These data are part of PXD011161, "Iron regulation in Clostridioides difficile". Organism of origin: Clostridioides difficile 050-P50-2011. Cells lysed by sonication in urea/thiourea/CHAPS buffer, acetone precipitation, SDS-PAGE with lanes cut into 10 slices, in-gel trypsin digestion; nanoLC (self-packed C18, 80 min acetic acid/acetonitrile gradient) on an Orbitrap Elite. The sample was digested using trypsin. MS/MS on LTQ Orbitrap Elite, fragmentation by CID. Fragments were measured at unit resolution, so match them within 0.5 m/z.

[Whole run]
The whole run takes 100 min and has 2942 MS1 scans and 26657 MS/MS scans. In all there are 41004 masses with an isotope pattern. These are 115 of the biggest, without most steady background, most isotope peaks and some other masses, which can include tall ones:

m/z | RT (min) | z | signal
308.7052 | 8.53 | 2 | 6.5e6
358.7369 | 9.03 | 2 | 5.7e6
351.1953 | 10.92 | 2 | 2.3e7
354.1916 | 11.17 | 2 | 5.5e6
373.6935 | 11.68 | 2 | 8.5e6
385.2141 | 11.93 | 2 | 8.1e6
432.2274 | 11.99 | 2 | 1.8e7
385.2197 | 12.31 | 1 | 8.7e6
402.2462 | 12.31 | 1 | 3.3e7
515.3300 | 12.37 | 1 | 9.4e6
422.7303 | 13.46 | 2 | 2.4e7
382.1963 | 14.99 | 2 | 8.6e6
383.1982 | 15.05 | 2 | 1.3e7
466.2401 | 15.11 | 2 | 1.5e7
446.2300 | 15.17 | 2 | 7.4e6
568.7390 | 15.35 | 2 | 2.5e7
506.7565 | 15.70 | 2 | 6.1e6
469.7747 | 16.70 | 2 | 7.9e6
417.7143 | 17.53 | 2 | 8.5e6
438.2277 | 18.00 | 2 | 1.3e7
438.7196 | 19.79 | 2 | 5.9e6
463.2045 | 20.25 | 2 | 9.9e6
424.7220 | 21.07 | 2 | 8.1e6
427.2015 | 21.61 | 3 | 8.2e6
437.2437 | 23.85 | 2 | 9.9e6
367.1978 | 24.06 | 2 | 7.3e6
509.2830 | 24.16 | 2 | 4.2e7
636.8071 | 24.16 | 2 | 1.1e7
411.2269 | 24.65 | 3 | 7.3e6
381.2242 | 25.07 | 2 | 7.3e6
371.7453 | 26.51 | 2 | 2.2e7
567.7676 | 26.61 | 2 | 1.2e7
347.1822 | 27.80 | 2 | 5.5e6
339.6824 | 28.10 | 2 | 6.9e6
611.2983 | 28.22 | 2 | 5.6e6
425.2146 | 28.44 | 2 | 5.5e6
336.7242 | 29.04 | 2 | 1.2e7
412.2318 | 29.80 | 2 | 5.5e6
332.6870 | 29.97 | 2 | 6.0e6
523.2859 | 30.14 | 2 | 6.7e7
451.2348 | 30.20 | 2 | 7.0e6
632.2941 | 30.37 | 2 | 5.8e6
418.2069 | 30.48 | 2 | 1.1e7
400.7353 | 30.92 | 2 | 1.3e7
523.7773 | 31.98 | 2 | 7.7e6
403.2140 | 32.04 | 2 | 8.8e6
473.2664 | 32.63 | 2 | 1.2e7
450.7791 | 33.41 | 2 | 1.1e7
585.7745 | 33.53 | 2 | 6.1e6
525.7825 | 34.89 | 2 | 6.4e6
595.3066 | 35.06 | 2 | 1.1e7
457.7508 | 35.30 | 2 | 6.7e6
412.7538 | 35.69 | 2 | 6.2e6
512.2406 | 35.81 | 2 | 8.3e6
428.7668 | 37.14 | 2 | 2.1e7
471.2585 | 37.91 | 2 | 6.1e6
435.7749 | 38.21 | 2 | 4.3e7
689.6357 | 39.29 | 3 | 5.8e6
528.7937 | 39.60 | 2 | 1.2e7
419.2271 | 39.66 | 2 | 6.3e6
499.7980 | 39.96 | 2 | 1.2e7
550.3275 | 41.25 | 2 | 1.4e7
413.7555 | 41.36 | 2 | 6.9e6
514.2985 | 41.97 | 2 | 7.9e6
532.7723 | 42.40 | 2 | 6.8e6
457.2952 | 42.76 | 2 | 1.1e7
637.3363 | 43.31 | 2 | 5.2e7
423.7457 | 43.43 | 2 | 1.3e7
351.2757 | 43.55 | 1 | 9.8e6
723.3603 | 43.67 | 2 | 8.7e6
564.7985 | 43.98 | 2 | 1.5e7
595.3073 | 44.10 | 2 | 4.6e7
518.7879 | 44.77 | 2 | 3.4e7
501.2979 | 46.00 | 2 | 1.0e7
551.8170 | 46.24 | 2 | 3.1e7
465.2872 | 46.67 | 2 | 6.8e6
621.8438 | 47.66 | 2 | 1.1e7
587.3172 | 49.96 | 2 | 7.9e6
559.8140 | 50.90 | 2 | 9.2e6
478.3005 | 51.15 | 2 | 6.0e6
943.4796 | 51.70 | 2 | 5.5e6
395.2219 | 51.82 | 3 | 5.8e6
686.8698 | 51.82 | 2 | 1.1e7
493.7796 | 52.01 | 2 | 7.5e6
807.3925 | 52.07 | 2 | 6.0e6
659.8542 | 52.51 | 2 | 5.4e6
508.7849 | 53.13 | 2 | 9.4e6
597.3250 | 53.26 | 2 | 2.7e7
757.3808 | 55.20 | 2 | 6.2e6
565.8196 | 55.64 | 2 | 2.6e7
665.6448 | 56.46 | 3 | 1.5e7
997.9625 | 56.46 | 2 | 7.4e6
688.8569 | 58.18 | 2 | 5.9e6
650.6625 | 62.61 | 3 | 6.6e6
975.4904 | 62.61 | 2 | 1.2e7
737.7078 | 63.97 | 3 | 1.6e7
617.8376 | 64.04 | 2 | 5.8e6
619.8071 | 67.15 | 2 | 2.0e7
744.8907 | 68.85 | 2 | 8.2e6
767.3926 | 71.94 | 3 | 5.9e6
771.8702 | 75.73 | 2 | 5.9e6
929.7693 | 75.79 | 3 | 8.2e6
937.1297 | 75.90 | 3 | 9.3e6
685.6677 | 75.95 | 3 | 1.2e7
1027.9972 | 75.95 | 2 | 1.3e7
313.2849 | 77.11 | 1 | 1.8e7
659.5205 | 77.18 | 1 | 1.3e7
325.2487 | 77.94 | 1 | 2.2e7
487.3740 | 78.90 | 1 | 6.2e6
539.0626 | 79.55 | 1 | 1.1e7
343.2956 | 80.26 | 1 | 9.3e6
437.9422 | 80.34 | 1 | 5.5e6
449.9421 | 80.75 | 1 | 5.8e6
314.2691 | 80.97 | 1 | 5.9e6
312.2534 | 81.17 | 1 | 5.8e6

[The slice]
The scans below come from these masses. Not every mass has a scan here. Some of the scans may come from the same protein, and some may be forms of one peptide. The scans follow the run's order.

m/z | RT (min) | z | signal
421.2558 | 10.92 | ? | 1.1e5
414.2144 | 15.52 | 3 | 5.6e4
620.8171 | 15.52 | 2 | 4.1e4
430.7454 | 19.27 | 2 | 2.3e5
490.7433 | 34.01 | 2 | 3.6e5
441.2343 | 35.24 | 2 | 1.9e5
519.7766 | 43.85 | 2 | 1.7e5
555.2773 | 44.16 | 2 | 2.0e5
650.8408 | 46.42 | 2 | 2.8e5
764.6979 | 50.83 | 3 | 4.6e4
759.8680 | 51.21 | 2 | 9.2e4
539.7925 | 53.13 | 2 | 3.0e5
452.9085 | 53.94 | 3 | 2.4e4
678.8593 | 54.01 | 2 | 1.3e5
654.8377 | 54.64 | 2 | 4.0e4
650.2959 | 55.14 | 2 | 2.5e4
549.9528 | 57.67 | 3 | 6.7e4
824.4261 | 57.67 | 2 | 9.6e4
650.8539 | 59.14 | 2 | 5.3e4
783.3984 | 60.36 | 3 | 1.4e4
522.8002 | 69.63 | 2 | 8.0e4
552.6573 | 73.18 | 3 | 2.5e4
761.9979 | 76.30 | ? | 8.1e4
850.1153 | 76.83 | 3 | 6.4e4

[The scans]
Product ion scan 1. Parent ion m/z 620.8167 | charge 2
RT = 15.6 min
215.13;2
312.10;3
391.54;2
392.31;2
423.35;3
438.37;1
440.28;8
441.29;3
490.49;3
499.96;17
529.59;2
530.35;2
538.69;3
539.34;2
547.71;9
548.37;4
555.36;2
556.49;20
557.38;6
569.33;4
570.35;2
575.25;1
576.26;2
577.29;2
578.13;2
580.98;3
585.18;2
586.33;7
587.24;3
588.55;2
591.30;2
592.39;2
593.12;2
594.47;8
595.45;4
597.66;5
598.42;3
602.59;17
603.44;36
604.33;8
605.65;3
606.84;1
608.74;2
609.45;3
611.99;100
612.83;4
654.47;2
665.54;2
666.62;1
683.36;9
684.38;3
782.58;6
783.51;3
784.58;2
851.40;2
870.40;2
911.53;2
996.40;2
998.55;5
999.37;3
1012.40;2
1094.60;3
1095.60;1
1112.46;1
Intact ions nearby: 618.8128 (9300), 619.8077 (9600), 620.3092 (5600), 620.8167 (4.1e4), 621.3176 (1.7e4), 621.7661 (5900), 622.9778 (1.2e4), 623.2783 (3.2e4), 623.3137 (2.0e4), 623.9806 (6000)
Putative peptide: ELSEVNEHRK (0.99)
Peak labels:
- 312.10: b3-H2O
- 423.35: y3-NH3
- 440.28: y3
- 499.96: y8++
- 556.49: y9++
- 569.33: y4
- 611.99: precursor-H2O++
- 683.36: y5
- 684.38: y5 iso1
- 782.58: y6
- 998.55: y8
- 999.37: y8 iso1

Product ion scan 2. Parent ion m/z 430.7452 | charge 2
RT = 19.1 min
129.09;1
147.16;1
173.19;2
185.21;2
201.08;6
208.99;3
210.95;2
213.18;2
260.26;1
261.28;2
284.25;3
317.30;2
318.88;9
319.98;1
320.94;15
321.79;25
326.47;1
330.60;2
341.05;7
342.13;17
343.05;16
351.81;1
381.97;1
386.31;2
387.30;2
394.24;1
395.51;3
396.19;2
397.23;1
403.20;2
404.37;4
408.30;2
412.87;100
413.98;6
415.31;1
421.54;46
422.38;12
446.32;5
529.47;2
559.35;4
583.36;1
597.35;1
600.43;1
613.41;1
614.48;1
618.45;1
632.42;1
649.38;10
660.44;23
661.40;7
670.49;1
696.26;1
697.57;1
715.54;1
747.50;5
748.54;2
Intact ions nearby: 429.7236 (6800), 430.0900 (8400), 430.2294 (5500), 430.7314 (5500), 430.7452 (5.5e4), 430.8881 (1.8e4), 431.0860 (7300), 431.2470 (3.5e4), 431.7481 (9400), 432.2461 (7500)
Putative peptide: LSTLNANK (0.99)
Peak labels:
- 173.19: a2
- 201.08: b2
- 284.25: b3-H2O
- 321.79: y6-H2O++
- 387.30: a4
- 421.54: precursor-H2O++
- 446.32: y4
- 559.35: y5
- 660.44: y6
- 661.40: y6 iso1
- 747.50: y7
- 748.54: y7 iso1

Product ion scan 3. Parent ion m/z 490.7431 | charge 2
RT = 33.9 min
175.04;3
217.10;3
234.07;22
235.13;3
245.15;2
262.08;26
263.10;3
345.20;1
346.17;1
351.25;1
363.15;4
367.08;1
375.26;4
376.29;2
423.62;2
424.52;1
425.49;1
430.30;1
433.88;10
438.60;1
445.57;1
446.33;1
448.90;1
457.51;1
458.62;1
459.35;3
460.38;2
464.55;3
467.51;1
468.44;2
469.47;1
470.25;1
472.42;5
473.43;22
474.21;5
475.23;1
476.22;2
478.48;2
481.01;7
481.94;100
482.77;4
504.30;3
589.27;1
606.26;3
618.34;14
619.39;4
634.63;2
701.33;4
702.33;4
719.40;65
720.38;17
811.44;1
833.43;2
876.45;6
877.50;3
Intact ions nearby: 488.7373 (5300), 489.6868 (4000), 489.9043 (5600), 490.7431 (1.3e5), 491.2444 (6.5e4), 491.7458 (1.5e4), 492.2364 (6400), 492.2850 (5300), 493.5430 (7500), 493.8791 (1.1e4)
Putative peptide: NFTNEISR (0.99)
Peak labels:
- 175.04: y1
- 234.07: a2
- 262.08: b2 or y2
- 363.15: b3
- 375.26: y3
- 433.88: y7++
- 481.94: precursor-H2O++
- 504.30: y4
- 606.26: b5
- 618.34: y5
- 619.39: y5 iso1
- 719.40: y6
- 720.38: y6 iso1

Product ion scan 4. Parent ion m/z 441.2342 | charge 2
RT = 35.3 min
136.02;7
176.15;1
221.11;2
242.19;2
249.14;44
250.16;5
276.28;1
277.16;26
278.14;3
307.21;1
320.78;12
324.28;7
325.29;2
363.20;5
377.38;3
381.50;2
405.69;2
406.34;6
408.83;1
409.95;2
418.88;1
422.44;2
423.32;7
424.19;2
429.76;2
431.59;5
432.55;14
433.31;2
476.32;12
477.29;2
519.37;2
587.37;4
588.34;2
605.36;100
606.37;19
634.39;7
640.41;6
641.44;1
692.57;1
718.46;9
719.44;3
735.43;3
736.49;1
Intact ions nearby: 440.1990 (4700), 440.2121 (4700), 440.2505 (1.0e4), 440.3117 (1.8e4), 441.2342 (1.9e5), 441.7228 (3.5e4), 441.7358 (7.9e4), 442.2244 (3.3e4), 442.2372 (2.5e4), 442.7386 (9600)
Putative peptide: YLEISEK (0.99)
Peak labels:
- 249.14: a2
- 277.16: b2
- 363.20: y3
- 406.34: b3
- 432.55: precursor-H2O++
- 476.32: y4
- 477.29: y4 iso1
- 519.37: b4
- 587.37: y5-H2O
- 605.36: y5
- 606.37: b5
- 718.46: y6
- 719.44: y6 iso1
- 735.43: b6
- 736.49: b6 iso1

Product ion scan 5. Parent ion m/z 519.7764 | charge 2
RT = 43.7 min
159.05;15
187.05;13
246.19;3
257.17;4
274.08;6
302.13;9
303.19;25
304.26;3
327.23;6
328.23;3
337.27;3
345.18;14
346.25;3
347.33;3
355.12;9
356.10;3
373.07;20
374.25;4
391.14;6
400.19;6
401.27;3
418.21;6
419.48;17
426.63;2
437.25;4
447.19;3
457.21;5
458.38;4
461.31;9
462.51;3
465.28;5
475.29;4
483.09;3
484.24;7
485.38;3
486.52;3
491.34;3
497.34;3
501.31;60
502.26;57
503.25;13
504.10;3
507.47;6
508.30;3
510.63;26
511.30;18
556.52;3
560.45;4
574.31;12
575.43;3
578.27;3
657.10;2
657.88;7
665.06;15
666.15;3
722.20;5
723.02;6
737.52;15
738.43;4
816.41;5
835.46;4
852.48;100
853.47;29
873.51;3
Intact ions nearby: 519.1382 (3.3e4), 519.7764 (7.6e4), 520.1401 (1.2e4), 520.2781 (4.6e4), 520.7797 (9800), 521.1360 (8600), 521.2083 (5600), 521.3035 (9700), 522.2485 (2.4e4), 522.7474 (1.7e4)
Putative peptide: SVDYINSIK (0.98)
Peak labels:
- 159.05: a2
- 187.05: b2
- 274.08: a3
- 302.13: b3
- 347.33: y3
- 437.25: a4
- 447.19: b4-H2O
- 461.31: y4
- 465.28: b4
- 510.63: precursor-H2O++
- 574.31: y5
- 575.43: y5 iso1
- 578.27: b5
- 737.52: y6
- 738.43: y6 iso1
- 835.46: y7-NH3
- 852.48: y7
- 853.47: y7 iso1

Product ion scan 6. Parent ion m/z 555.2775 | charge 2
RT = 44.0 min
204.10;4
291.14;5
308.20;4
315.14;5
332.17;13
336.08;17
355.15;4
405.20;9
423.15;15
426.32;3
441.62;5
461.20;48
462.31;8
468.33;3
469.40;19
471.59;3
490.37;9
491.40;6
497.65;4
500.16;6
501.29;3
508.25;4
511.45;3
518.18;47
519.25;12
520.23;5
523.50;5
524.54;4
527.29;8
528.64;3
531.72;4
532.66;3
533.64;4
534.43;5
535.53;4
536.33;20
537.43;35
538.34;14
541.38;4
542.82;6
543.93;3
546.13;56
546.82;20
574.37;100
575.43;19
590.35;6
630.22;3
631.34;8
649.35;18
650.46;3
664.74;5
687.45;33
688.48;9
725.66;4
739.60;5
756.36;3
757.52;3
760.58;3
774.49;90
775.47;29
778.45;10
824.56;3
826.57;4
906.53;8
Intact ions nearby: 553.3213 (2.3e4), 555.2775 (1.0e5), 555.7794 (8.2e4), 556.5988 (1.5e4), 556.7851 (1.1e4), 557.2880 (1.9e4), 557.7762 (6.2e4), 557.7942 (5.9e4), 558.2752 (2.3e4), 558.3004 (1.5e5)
Putative peptide: DGYSIIEQGK (0.99)
Peak labels:
- 204.10: y2
- 308.20: a3
- 332.17: y3
- 336.08: b3
- 405.20: b4-H2O
- 423.15: b4
- 461.20: y4
- 462.31: y4 iso1
- 469.40: y8++
- 508.25: a5
- 518.18: b5-H2O
- 519.25: b5-H2O iso1
- 536.33: b5
- 546.13: precursor-H2O++
- 574.37: y5
- 575.43: y5 iso1
- 631.34: b6-H2O
- 649.35: b6
- 650.46: b6 iso1
- 687.45: y6
- 688.48: y6 iso1
- 757.52: y7-NH3
- 774.49: y7
- 775.47: y7 iso1
- 778.45: b7
- 906.53: b8

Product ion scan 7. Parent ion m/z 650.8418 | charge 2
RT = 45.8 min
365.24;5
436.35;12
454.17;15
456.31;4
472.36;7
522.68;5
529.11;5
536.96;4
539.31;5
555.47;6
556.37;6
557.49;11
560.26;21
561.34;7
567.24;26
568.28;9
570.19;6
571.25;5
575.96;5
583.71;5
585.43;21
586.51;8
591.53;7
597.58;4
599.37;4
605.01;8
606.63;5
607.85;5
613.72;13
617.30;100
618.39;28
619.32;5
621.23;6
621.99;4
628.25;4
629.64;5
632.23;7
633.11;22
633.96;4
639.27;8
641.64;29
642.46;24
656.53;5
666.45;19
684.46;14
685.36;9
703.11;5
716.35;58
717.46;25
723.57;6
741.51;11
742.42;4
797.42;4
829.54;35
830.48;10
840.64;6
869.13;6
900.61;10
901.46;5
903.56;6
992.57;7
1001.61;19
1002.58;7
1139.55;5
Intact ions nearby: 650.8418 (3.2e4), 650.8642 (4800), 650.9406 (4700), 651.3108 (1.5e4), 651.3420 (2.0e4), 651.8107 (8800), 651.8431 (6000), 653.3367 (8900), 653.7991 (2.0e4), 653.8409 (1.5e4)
Putative peptide: EGITAIVGPN[Deamidated]GSGK (0.90)
Peak labels:
- 454.17: b5-H2O
- 472.36: b5
- 557.49: a6
- 560.26: y6
- 561.34: y6 iso1
- 585.43: b6
- 599.37: y7-H2O
- 617.30: y7
- 618.39: y7 iso1
- 666.45: b7-H2O
- 684.46: b7
- 716.35: y8
- 717.46: y8 iso1
- 723.57: b8-H2O
- 741.51: b8
- 742.42: b8 iso1
- 829.54: y9
- 830.48: y9 iso1
- 900.61: y10
- 901.46: y10 iso1
- 992.57: b11-H2O
- 1001.61: y11
- 1002.58: y11 iso1

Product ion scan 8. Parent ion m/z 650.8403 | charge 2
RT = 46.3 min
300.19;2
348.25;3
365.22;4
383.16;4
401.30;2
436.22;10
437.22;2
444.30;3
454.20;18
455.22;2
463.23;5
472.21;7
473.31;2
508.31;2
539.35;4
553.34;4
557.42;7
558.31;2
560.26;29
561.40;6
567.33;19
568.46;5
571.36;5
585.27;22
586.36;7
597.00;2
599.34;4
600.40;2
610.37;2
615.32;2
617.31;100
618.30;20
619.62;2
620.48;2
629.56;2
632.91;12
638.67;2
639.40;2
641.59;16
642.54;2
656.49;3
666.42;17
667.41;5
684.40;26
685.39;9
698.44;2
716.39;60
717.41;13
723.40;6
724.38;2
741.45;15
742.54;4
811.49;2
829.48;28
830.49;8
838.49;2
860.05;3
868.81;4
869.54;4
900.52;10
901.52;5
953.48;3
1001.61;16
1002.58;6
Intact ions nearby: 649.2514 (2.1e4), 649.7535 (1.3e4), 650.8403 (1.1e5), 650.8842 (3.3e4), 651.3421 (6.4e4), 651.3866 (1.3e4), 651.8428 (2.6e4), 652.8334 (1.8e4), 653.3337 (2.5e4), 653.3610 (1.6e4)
The same precursor as scan 7. Recurring here: scan 7's b7, b8, y6, y7, y8, y9, y10 and y11.
Putative peptide: EGITAIVGPN[Deamidated]GSGK (0.98)
Peak labels:
- 300.19: b3
- 348.25: y4
- 383.16: b4-H2O
- 401.30: b4
- 444.30: a5
- 454.20: b5-H2O
- 463.23: y5
- 472.21: b5
- 473.31: b5 iso1
- 557.42: a6
- 560.26: y6
- 561.40: y6 iso1
- 567.33: b6-H2O
- 568.46: b6-H2O iso1
- 585.27: b6
- 599.34: y7-H2O
- 600.40: y7-H2O iso1
- 617.31: y7
- 618.30: y7 iso1
- 666.42: b7-H2O
- 667.41: b7-H2O iso1
- 684.40: b7
- 685.39: b7 iso1
- 716.39: y8
- 717.41: y8 iso1
- 723.40: b8-H2O
- 724.38: b8-H2O iso1
- 741.45: b8
- 742.54: b8 iso1
- 811.49: y9-H2O
- 829.48: y9
- 830.49: y9 iso1
- 838.49: b9
- 900.52: y10
- 901.52: y10 iso1
- 953.48: b10
- 1001.61: y11
- 1002.58: y11 iso1

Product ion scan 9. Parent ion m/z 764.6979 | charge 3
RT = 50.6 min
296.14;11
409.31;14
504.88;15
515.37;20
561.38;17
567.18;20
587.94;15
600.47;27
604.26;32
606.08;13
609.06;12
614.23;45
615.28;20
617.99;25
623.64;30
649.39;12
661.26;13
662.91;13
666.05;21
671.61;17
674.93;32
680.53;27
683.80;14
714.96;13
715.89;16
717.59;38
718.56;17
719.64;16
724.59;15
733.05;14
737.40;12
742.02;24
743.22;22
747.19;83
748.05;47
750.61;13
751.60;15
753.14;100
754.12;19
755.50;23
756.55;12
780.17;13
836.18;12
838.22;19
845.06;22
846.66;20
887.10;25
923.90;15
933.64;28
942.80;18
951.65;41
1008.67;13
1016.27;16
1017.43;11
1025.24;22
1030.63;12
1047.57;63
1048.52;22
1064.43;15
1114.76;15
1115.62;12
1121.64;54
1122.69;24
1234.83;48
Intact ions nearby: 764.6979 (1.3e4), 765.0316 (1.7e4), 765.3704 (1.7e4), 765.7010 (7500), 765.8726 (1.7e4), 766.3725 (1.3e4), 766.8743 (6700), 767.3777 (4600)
Putative peptide: ENM[Oxidation]NIRDENINSEITELNK (0.99)
Peak labels:
- 604.26: y5
- 614.23: b10-H2O++
- 623.64: b10++
- 680.53: b11++
- 714.96: b12-H2O++
- 717.59: y6
- 718.56: y6 iso1
- 838.22: y14++
- 845.06: b14++
- 846.66: y7
- 933.64: y8
- 951.65: y16++
- 1025.24: y17++
- 1047.57: y9
- 1048.52: y9 iso1

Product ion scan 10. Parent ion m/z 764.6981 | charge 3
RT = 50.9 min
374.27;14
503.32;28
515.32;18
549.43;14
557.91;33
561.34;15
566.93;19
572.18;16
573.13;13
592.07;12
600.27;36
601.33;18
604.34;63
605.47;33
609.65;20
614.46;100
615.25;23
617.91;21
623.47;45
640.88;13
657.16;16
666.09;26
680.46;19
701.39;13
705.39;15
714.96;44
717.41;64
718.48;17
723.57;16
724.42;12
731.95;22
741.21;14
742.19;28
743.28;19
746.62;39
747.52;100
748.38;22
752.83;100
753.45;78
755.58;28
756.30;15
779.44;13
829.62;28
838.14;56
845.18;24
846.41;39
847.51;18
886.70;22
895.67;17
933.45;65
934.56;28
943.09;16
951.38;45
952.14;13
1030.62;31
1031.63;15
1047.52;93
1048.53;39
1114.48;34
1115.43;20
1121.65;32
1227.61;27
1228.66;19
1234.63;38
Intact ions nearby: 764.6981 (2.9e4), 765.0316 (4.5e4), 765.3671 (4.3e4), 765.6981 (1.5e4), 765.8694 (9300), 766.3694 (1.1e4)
The same precursor as scan 9 and at about the same time. Shared peaks include that scan's b14++, y5, y6, y7, y8, y9, y14++ and y16++.
Putative peptide: ENM[Oxidation]NIRDENINSEITELNK (0.99)
Peak labels:
- 374.27: y3
- 503.32: y4
- 557.91: b9-H2O++
- 566.93: b9++
- 600.27: b5-H2O
- 601.33: b5-H2O iso1
- 604.34: y5
- 605.47: y5 iso1
- 614.46: b10-H2O++
- 623.47: b10++
- 680.46: b11++
- 714.96: b12-H2O++
- 717.41: y6
- 718.48: y6 iso1
- 756.30: b6-H2O
- 779.44: b13-H2O++
- 838.14: y14++
- 845.18: b14++
- 846.41: y7
- 847.51: y7 iso1
- 895.67: b15++
- 933.45: y8
- 934.56: y8 iso1
- 951.38: y16++
- 1047.52: y9
- 1048.53: y9 iso1

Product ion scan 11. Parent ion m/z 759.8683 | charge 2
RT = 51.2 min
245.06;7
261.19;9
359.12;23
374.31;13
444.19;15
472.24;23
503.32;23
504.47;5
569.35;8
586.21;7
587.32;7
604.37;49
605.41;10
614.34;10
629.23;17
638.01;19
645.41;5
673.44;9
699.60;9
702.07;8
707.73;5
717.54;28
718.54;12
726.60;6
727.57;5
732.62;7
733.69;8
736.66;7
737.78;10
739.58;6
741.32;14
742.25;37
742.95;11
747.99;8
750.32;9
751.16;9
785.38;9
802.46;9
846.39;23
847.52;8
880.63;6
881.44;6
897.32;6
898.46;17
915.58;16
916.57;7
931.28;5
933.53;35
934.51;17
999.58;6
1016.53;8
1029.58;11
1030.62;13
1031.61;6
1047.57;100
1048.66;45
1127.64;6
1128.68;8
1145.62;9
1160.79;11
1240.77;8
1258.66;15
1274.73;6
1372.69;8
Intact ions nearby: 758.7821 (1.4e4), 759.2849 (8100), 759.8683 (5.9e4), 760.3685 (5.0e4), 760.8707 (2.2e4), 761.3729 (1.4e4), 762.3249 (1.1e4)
Relative to scan 9, this peptide measures about 773.35 Da lighter. Recurring here: scan 9's y5, y6, y7, y8 and y9.
Putative peptide: DENINSEITELNK (0.99)
Peak labels:
- 245.06: b2
- 261.19: y2
- 359.12: b3
- 374.31: y3
- 444.19: a4
- 472.24: b4
- 503.32: y4
- 504.47: y4 iso1
- 569.35: b5-NH3
- 586.21: b5
- 604.37: y5
- 605.41: y5 iso1
- 638.01: y11++
- 645.41: a6
- 673.44: b6
- 717.54: y6
- 718.54: y6 iso1
- 751.16: precursor-H2O++
- 785.38: b7-NH3
- 802.46: b7
- 846.39: y7
- 847.52: y7 iso1
- 897.32: b8-H2O
- 898.46: b8-NH3
- 915.58: b8 or y8-H2O
- 933.53: y8
- 934.51: y8 iso1
- 999.58: b9-NH3
- 1016.53: b9
- 1029.58: y9-H2O
- 1030.62: y9-NH3
- 1031.61: y9-NH3 iso1
- 1047.57: y9
- 1048.66: y9 iso1
- 1127.64: b10-H2O
- 1145.62: b10
- 1160.79: y10
- 1258.66: b11
- 1274.73: y11
- 1372.69: b12

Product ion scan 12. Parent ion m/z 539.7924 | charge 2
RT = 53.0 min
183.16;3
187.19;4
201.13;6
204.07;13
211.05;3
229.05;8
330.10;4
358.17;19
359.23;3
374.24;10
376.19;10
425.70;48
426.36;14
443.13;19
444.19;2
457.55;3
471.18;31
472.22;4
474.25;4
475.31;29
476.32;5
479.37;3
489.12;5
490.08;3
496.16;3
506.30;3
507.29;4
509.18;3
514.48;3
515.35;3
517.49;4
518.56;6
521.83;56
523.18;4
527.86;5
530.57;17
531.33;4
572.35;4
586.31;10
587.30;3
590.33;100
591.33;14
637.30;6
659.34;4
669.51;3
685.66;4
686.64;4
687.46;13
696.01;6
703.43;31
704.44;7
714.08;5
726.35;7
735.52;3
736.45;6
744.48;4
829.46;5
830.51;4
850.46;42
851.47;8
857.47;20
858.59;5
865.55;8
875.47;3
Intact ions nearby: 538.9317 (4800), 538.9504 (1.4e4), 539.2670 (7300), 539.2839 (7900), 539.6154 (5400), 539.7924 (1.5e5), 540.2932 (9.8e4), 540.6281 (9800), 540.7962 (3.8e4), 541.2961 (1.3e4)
Putative peptide: EVFLDTGIGK (0.99)
Peak labels:
- 187.19: y2-NH3
- 201.13: a2
- 204.07: y2
- 211.05: b2-H2O
- 229.05: b2
- 358.17: b3-H2O
- 359.23: b3-H2O iso1
- 374.24: y4
- 376.19: b3
- 425.70: y8++
- 471.18: b4-H2O
- 472.22: b4-H2O iso1
- 475.31: y5
- 476.32: y5 iso1
- 530.57: precursor-H2O++
- 572.35: y6-H2O
- 586.31: b5-H2O
- 587.30: b5-H2O iso1
- 590.33: y6
- 591.33: y6 iso1
- 687.46: b6-H2O
- 703.43: y7
- 704.44: y7 iso1
- 850.46: y8
- 851.47: y8 iso1
- 857.47: b8-H2O
- 858.59: b8-H2O iso1
- 875.47: b8

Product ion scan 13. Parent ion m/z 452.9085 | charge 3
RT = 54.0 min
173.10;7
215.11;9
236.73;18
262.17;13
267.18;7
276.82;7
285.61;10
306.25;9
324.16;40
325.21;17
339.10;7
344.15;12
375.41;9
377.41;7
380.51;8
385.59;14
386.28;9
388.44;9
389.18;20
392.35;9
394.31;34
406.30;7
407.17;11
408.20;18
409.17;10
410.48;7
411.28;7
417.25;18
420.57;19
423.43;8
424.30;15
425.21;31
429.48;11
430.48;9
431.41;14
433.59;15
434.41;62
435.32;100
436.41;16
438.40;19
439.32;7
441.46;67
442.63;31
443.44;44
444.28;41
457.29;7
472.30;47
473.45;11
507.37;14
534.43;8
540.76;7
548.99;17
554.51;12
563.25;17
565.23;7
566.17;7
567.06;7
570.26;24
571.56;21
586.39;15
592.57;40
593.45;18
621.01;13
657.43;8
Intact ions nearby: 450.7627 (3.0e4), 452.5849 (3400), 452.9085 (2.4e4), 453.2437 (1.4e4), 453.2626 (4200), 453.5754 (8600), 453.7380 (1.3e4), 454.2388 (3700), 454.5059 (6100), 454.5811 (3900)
Putative peptide: VDEILSNNPLSR (0.99)
Peak labels:
- 215.11: b2
- 262.17: y2
- 344.15: b3
- 375.41: y3
- 386.28: b7++
- 394.31: y7++
- 434.41: b8-H2O++
- 443.44: b8++
- 457.29: b4
- 472.30: y4
- 473.45: y4 iso1
- 507.37: y9++
- 570.26: b5
- 586.39: y5
- 657.43: b6

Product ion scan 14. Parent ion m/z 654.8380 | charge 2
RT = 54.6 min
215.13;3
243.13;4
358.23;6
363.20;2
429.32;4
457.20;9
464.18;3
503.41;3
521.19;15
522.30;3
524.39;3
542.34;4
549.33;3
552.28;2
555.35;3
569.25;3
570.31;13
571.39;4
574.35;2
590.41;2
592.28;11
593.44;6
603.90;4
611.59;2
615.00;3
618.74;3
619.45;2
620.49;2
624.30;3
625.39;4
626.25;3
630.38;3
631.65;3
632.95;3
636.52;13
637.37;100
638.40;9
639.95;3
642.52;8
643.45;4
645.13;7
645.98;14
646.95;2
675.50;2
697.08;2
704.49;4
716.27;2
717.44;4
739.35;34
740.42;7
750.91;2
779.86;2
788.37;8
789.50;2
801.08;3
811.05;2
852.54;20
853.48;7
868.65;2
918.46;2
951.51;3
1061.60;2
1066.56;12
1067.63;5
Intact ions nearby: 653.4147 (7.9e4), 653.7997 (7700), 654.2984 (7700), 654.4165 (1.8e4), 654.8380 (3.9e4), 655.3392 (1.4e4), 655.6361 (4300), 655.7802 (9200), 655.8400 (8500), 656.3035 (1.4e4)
Putative peptide: LEDVIFAGTDTK (0.99)
Peak labels:
- 215.13: a2
- 243.13: b2
- 358.23: b3
- 363.20: y3
- 429.32: a4
- 457.20: b4
- 464.18: y4
- 521.19: y5
- 522.30: y5 iso1
- 542.34: a5
- 552.28: b5-H2O
- 570.31: b5
- 571.39: b5 iso1
- 574.35: y6-H2O
- 592.28: y6
- 645.98: precursor-H2O++
- 717.44: b6
- 739.35: y7
- 740.42: y7 iso1
- 788.37: b7
- 789.50: b7 iso1
- 852.54: y8
- 853.48: y8 iso1
- 918.46: a9
- 951.51: y9
- 1061.60: b10
- 1066.56: y10
- 1067.63: y10 iso1

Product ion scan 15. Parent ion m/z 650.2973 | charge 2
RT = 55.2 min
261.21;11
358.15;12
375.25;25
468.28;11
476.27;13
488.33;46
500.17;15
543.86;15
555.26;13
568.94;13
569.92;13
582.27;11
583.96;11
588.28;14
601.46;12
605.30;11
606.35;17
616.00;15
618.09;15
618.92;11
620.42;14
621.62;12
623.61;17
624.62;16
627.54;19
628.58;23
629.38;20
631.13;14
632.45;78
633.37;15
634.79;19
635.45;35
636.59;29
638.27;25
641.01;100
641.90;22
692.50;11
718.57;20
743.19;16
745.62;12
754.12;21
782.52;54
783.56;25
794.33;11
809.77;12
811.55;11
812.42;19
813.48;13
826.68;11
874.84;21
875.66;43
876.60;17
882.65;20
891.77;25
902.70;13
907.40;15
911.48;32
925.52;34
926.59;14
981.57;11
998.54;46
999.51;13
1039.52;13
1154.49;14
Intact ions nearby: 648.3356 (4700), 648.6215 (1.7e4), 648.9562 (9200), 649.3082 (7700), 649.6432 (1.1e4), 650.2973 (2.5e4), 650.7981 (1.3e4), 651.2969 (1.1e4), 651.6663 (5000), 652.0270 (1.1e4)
Putative peptide: N[Deamidated]GESEFFLNNK (0.95)
Peak labels:
- 261.21: y2
- 375.25: y3
- 488.33: y4
- 500.17: b5-H2O or y8++
- 635.45: y5
- 641.01: precursor-H2O++
- 782.52: y6
- 783.56: y6 iso1
- 794.33: b7-H2O
- 812.42: b7
- 907.40: b8-H2O
- 911.48: y7
- 925.52: b8
- 926.59: b8 iso1
- 981.57: y8-NH3
- 998.54: y8
- 999.51: y8 iso1
- 1039.52: b9

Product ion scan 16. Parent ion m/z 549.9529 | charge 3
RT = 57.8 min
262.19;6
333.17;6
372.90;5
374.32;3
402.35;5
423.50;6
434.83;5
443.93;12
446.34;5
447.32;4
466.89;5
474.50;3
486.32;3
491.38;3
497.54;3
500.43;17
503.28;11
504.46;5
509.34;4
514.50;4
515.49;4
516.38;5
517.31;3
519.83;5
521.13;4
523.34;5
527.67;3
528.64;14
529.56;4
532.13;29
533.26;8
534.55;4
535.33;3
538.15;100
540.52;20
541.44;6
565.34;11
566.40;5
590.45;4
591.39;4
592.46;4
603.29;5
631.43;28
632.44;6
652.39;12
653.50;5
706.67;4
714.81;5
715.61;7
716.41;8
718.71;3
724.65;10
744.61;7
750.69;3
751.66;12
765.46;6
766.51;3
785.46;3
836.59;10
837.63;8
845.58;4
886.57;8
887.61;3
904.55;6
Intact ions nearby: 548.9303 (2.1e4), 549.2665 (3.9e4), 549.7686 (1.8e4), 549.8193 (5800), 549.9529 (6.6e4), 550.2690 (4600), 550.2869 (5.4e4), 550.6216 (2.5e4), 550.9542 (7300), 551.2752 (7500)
Putative peptide: LSGSEELSTLQENIK (0.99)
Peak labels:
- 374.32: y3
- 443.93: b9-H2O++
- 466.89: y8++
- 486.32: y4-NH3
- 500.43: b10-H2O++
- 503.28: y4
- 504.46: y4 iso1
- 523.34: y9++
- 603.29: b6
- 631.43: y5
- 632.44: y5 iso1
- 652.39: y11++
- 716.41: b7
- 724.65: y13++
- 751.66: b14++
- 785.46: b8-H2O
- 845.58: y7
- 886.57: b9-H2O
- 887.61: b9-H2O iso1
- 904.55: b9

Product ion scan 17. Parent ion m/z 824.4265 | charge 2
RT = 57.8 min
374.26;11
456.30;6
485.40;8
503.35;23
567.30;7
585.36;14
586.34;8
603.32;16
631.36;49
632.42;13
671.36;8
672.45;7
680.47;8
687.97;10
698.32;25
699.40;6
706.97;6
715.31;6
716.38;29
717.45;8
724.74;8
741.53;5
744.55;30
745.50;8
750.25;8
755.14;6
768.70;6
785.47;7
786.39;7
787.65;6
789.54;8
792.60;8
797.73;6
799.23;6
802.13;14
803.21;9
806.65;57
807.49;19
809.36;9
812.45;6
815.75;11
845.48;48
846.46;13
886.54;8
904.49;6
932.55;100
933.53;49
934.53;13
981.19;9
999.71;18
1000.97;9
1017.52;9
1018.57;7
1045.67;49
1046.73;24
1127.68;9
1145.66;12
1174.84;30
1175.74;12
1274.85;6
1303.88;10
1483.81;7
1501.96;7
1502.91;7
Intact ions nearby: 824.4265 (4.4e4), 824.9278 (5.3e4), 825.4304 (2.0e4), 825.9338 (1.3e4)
The same neutral mass as scan 16, in a different charge state and at about the same time. Recurring here: scan 16's b6, b7, b9, y3, y4, y5 and y7.
Putative peptide: LSGSEELSTLQENIK (0.99)
Peak labels:
- 374.26: y3
- 456.30: b5-H2O
- 485.40: y4-H2O
- 503.35: y4
- 585.36: b6-H2O
- 603.32: b6
- 631.36: y5
- 632.42: y5 iso1
- 698.32: b7-H2O
- 716.38: b7
- 717.45: b7 iso1
- 744.55: y6
- 745.50: y6 iso1
- 785.47: b8-H2O
- 786.39: b8-NH3
- 815.75: precursor-H2O++
- 845.48: y7
- 846.46: y7 iso1
- 886.54: b9-H2O
- 904.49: b9
- 932.55: y8
- 933.53: y8 iso1
- 1017.52: b10
- 1018.57: b10 iso1
- 1045.67: y9
- 1046.73: y9 iso1
- 1127.68: b11-H2O
- 1145.66: b11
- 1174.84: y10
- 1175.74: y10 iso1
- 1274.85: b12
- 1303.88: y11
- 1483.81: b14-H2O
- 1501.96: b14
- 1502.91: b14 iso1

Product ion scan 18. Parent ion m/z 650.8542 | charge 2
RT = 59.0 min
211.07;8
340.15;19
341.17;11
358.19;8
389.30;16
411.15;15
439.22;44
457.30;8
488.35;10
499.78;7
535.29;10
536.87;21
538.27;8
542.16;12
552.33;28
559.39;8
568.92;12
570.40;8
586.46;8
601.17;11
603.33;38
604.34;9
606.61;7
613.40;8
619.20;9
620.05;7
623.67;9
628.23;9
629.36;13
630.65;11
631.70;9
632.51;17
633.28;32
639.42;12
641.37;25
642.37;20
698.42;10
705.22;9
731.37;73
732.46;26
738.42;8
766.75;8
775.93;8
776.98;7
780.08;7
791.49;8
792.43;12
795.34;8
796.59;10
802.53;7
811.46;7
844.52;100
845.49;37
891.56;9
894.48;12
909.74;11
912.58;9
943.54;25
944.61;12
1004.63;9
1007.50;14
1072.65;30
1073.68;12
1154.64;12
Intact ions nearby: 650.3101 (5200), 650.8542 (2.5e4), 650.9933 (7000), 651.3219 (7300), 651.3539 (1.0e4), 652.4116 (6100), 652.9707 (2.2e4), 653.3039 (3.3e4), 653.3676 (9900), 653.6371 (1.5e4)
Putative peptide: EVEVLQDVIEK (0.99)
Peak labels:
- 211.07: b2-H2O
- 340.15: b3-H2O
- 358.19: b3
- 389.30: y3
- 439.22: b4-H2O
- 457.30: b4
- 488.35: y4
- 536.87: y9++
- 552.33: b5-H2O
- 570.40: b5
- 586.46: y10++
- 603.33: y5
- 604.34: y5 iso1
- 698.42: b6
- 731.37: y6
- 732.46: y6 iso1
- 795.34: b7-H2O
- 844.52: y7
- 845.49: y7 iso1
- 894.48: b8-H2O
- 912.58: b8
- 943.54: y8
- 944.61: y8 iso1
- 1007.50: b9-H2O
- 1072.65: y9
- 1073.68: y9 iso1
- 1154.64: b10

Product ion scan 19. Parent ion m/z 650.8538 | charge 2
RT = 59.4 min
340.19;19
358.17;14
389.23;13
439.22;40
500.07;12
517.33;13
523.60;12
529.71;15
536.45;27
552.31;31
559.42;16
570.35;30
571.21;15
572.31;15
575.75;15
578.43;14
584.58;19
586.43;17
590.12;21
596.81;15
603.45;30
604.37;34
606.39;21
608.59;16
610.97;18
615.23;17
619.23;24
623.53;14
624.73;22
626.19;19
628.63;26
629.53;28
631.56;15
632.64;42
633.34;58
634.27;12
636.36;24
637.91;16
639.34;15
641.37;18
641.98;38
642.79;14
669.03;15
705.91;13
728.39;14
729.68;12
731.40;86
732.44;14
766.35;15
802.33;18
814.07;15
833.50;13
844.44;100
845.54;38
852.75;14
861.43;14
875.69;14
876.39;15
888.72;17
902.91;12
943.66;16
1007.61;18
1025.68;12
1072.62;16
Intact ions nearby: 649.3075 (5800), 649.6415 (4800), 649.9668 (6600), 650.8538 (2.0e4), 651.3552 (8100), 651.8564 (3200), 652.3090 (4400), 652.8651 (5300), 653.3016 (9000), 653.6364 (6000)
Same precursor as scan 18 and at about the same time. Recurring here: scan 18's b3, b5, y3, y5, y6, y7, y8 and y9.
Putative peptide: EVEVLQDVIEK (0.99)
Peak labels:
- 340.19: b3-H2O
- 358.17: b3
- 389.23: y3
- 439.22: b4-H2O
- 552.31: b5-H2O
- 570.35: b5
- 571.21: b5 iso1
- 586.43: y10++ or y5-NH3
- 603.45: y5
- 641.98: precursor-H2O++
- 731.40: y6
- 732.44: y6 iso1
- 844.44: y7
- 845.54: y7 iso1
- 943.66: y8
- 1007.61: b9-H2O
- 1025.68: b9
- 1072.62: y9

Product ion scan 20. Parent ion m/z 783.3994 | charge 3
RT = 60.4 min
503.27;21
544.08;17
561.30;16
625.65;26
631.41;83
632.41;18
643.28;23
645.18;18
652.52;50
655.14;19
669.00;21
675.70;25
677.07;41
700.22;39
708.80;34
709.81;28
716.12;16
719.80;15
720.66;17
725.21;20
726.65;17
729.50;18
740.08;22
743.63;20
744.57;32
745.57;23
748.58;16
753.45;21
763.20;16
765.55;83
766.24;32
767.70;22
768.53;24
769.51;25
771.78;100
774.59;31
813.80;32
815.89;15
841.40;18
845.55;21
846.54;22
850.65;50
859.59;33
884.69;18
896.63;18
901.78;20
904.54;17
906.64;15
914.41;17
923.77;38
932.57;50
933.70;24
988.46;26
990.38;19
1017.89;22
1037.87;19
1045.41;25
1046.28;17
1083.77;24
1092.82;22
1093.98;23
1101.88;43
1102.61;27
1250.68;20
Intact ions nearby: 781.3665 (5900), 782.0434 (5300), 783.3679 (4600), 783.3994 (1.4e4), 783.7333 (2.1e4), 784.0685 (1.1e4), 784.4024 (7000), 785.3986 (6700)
Against scan 17, the neutral mass is about 700.34 Da heavier. Shared peaks include that scan's y4, y5, y6, y7 and y8.
Putative peptide: ELESNKLSGSEELSTLQENIK (0.99)
Peak labels:
- 503.27: y4
- 631.41: y5
- 632.41: y5 iso1
- 652.52: y11++ or b12++
- 708.80: b13++
- 744.57: y6
- 845.55: y7
- 850.65: b16-H2O++
- 859.59: b16++
- 923.77: b17++
- 932.57: y8
- 933.70: y8 iso1
- 1101.88: b20++

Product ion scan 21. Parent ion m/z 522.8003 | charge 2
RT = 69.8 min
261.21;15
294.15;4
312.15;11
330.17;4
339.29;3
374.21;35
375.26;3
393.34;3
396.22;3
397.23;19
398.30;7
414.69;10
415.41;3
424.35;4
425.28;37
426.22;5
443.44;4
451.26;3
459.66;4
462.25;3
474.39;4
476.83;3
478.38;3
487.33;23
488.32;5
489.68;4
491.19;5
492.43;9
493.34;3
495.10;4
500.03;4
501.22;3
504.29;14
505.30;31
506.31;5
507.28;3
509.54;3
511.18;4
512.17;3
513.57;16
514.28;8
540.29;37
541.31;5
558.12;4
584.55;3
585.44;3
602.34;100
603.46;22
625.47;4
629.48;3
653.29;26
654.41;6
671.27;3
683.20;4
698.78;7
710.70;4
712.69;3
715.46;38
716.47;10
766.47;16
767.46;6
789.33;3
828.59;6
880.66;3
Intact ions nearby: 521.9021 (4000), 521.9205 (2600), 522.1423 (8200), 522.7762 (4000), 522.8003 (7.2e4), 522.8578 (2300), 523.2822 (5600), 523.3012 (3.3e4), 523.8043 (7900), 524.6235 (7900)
Putative peptide: ESIIDILNK (0.99)
Peak labels:
- 261.21: y2
- 312.15: b3-H2O
- 330.17: b3
- 374.21: y3
- 375.26: y3 iso1
- 414.69: y7++
- 425.28: b4-H2O
- 426.22: b4-H2O iso1
- 487.33: y4
- 488.32: y4 iso1
- 513.57: precursor-H2O++
- 540.29: b5-H2O
- 541.31: b5-H2O iso1
- 602.34: y5
- 603.46: y5 iso1
- 653.29: b6-H2O
- 654.41: b6-H2O iso1
- 715.46: y6
- 716.47: y6 iso1
- 766.47: b7-H2O
- 767.46: b7-H2O iso1
- 828.59: y7

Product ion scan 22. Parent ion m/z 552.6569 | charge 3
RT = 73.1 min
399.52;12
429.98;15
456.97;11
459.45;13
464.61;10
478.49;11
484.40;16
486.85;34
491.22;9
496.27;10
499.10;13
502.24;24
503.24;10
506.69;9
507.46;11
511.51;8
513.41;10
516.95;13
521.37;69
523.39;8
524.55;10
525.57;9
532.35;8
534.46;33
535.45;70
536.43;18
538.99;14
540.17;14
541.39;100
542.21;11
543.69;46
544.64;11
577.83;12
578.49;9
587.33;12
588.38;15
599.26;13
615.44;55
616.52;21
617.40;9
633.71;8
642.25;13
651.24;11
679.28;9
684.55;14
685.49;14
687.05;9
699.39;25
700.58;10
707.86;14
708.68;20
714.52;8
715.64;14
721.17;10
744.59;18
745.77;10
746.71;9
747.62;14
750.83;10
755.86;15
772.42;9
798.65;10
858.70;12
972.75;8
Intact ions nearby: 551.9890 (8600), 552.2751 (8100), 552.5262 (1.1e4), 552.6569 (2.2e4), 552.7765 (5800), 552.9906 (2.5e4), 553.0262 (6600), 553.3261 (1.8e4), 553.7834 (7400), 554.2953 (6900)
Putative peptide: IKLESLNNEIELLK (0.99)
Peak labels:
- 429.98: y7++
- 456.97: b8++
- 484.40: b4
- 486.85: y8++
- 521.37: b9++
- 534.46: y9-H2O++
- 543.69: y9++
- 615.44: y5
- 616.52: y5 iso1
- 684.55: b6
- 707.86: y12++
- 744.59: y6
- 745.77: y6 iso1
- 972.75: y8

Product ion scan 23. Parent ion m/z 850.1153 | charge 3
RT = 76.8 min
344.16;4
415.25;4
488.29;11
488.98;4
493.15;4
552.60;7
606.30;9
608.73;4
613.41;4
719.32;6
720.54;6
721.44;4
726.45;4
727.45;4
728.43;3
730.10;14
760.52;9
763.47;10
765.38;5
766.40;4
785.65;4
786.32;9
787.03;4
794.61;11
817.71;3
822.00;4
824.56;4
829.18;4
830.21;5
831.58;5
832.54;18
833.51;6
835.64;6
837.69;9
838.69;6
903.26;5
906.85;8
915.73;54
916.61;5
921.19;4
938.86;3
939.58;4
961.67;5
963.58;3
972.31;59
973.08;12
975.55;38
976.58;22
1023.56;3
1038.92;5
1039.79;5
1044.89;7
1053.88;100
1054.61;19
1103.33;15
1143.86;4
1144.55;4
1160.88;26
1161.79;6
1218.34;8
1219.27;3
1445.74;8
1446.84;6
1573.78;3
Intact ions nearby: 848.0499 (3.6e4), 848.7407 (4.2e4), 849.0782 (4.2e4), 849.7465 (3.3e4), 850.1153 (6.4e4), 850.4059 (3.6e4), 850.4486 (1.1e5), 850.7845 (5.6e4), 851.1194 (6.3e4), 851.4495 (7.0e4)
Putative peptide: IDDVYIEIENQLKPLFNQQTK (0.99)
Peak labels:
- 344.16: b3
- 415.25: a4
- 488.29: y8++
- 606.30: b5
- 719.32: b6
- 730.10: y12++
- 765.38: y6
- 794.61: y13++
- 915.73: y15++
- 961.67: b8
- 972.31: y16++
- 975.55: y8
- 976.58: y8 iso1
- 1053.88: y17++
- 1103.33: y18++
- 1160.88: y19++
- 1218.34: y20++
- 1445.74: b12
- 1446.84: b12 iso1
- 1573.78: b13

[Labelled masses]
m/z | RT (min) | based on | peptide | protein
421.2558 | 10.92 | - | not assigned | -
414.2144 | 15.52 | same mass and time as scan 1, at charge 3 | ELSEVNEHRK | smc
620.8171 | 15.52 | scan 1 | ELSEVNEHRK | smc
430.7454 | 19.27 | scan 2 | LSTLNANK | smc
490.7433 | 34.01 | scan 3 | NFTNEISR | smc
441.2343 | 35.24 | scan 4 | YLEISEK | smc
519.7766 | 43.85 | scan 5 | SVDYINSIK | smc
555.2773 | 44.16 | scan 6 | DGYSIIEQGK | smc
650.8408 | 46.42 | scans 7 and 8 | EGITAIVGPN[Deamidated]GSGK | smc
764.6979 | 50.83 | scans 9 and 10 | ENM[Oxidation]NIRDENINSEITELNK | smc
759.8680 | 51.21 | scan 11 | DENINSEITELNK | smc
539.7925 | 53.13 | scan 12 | EVFLDTGIGK | smc
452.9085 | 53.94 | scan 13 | VDEILSNNPLSR | smc
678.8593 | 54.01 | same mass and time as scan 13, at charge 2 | VDEILSNNPLSR | smc
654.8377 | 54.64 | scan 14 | LEDVIFAGTDTK | smc
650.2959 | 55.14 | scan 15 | N[Deamidated]GESEFFLNNK | smc
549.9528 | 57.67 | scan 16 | LSGSEELSTLQENIK | smc
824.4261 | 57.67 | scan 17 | LSGSEELSTLQENIK | smc
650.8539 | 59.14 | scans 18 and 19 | EVEVLQDVIEK | smc
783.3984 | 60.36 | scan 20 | ELESNKLSGSEELSTLQENIK | smc
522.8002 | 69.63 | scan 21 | ESIIDILNK | smc
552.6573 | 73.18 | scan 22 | IKLESLNNEIELLK | smc
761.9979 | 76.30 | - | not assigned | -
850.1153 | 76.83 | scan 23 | IDDVYIEIENQLKPLFNQQTK | smc

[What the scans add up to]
- Scans 1, 2, 3, 4, 5, 6, 7, 8, 9, 10, 11, 12, 13, 14, 15, 16, 17, 18, 19, 20, 21, 22 and 23: 19 peptides of Chromosome partition protein Smc (smc, Q18BB2). These scans cover residues 24-37, 61-72, 107-117, 126-157, 191-211, 215-221, 240-249, 275-294, 313-320, 341-361, 372-394 and 402-428 of its 1184 residues.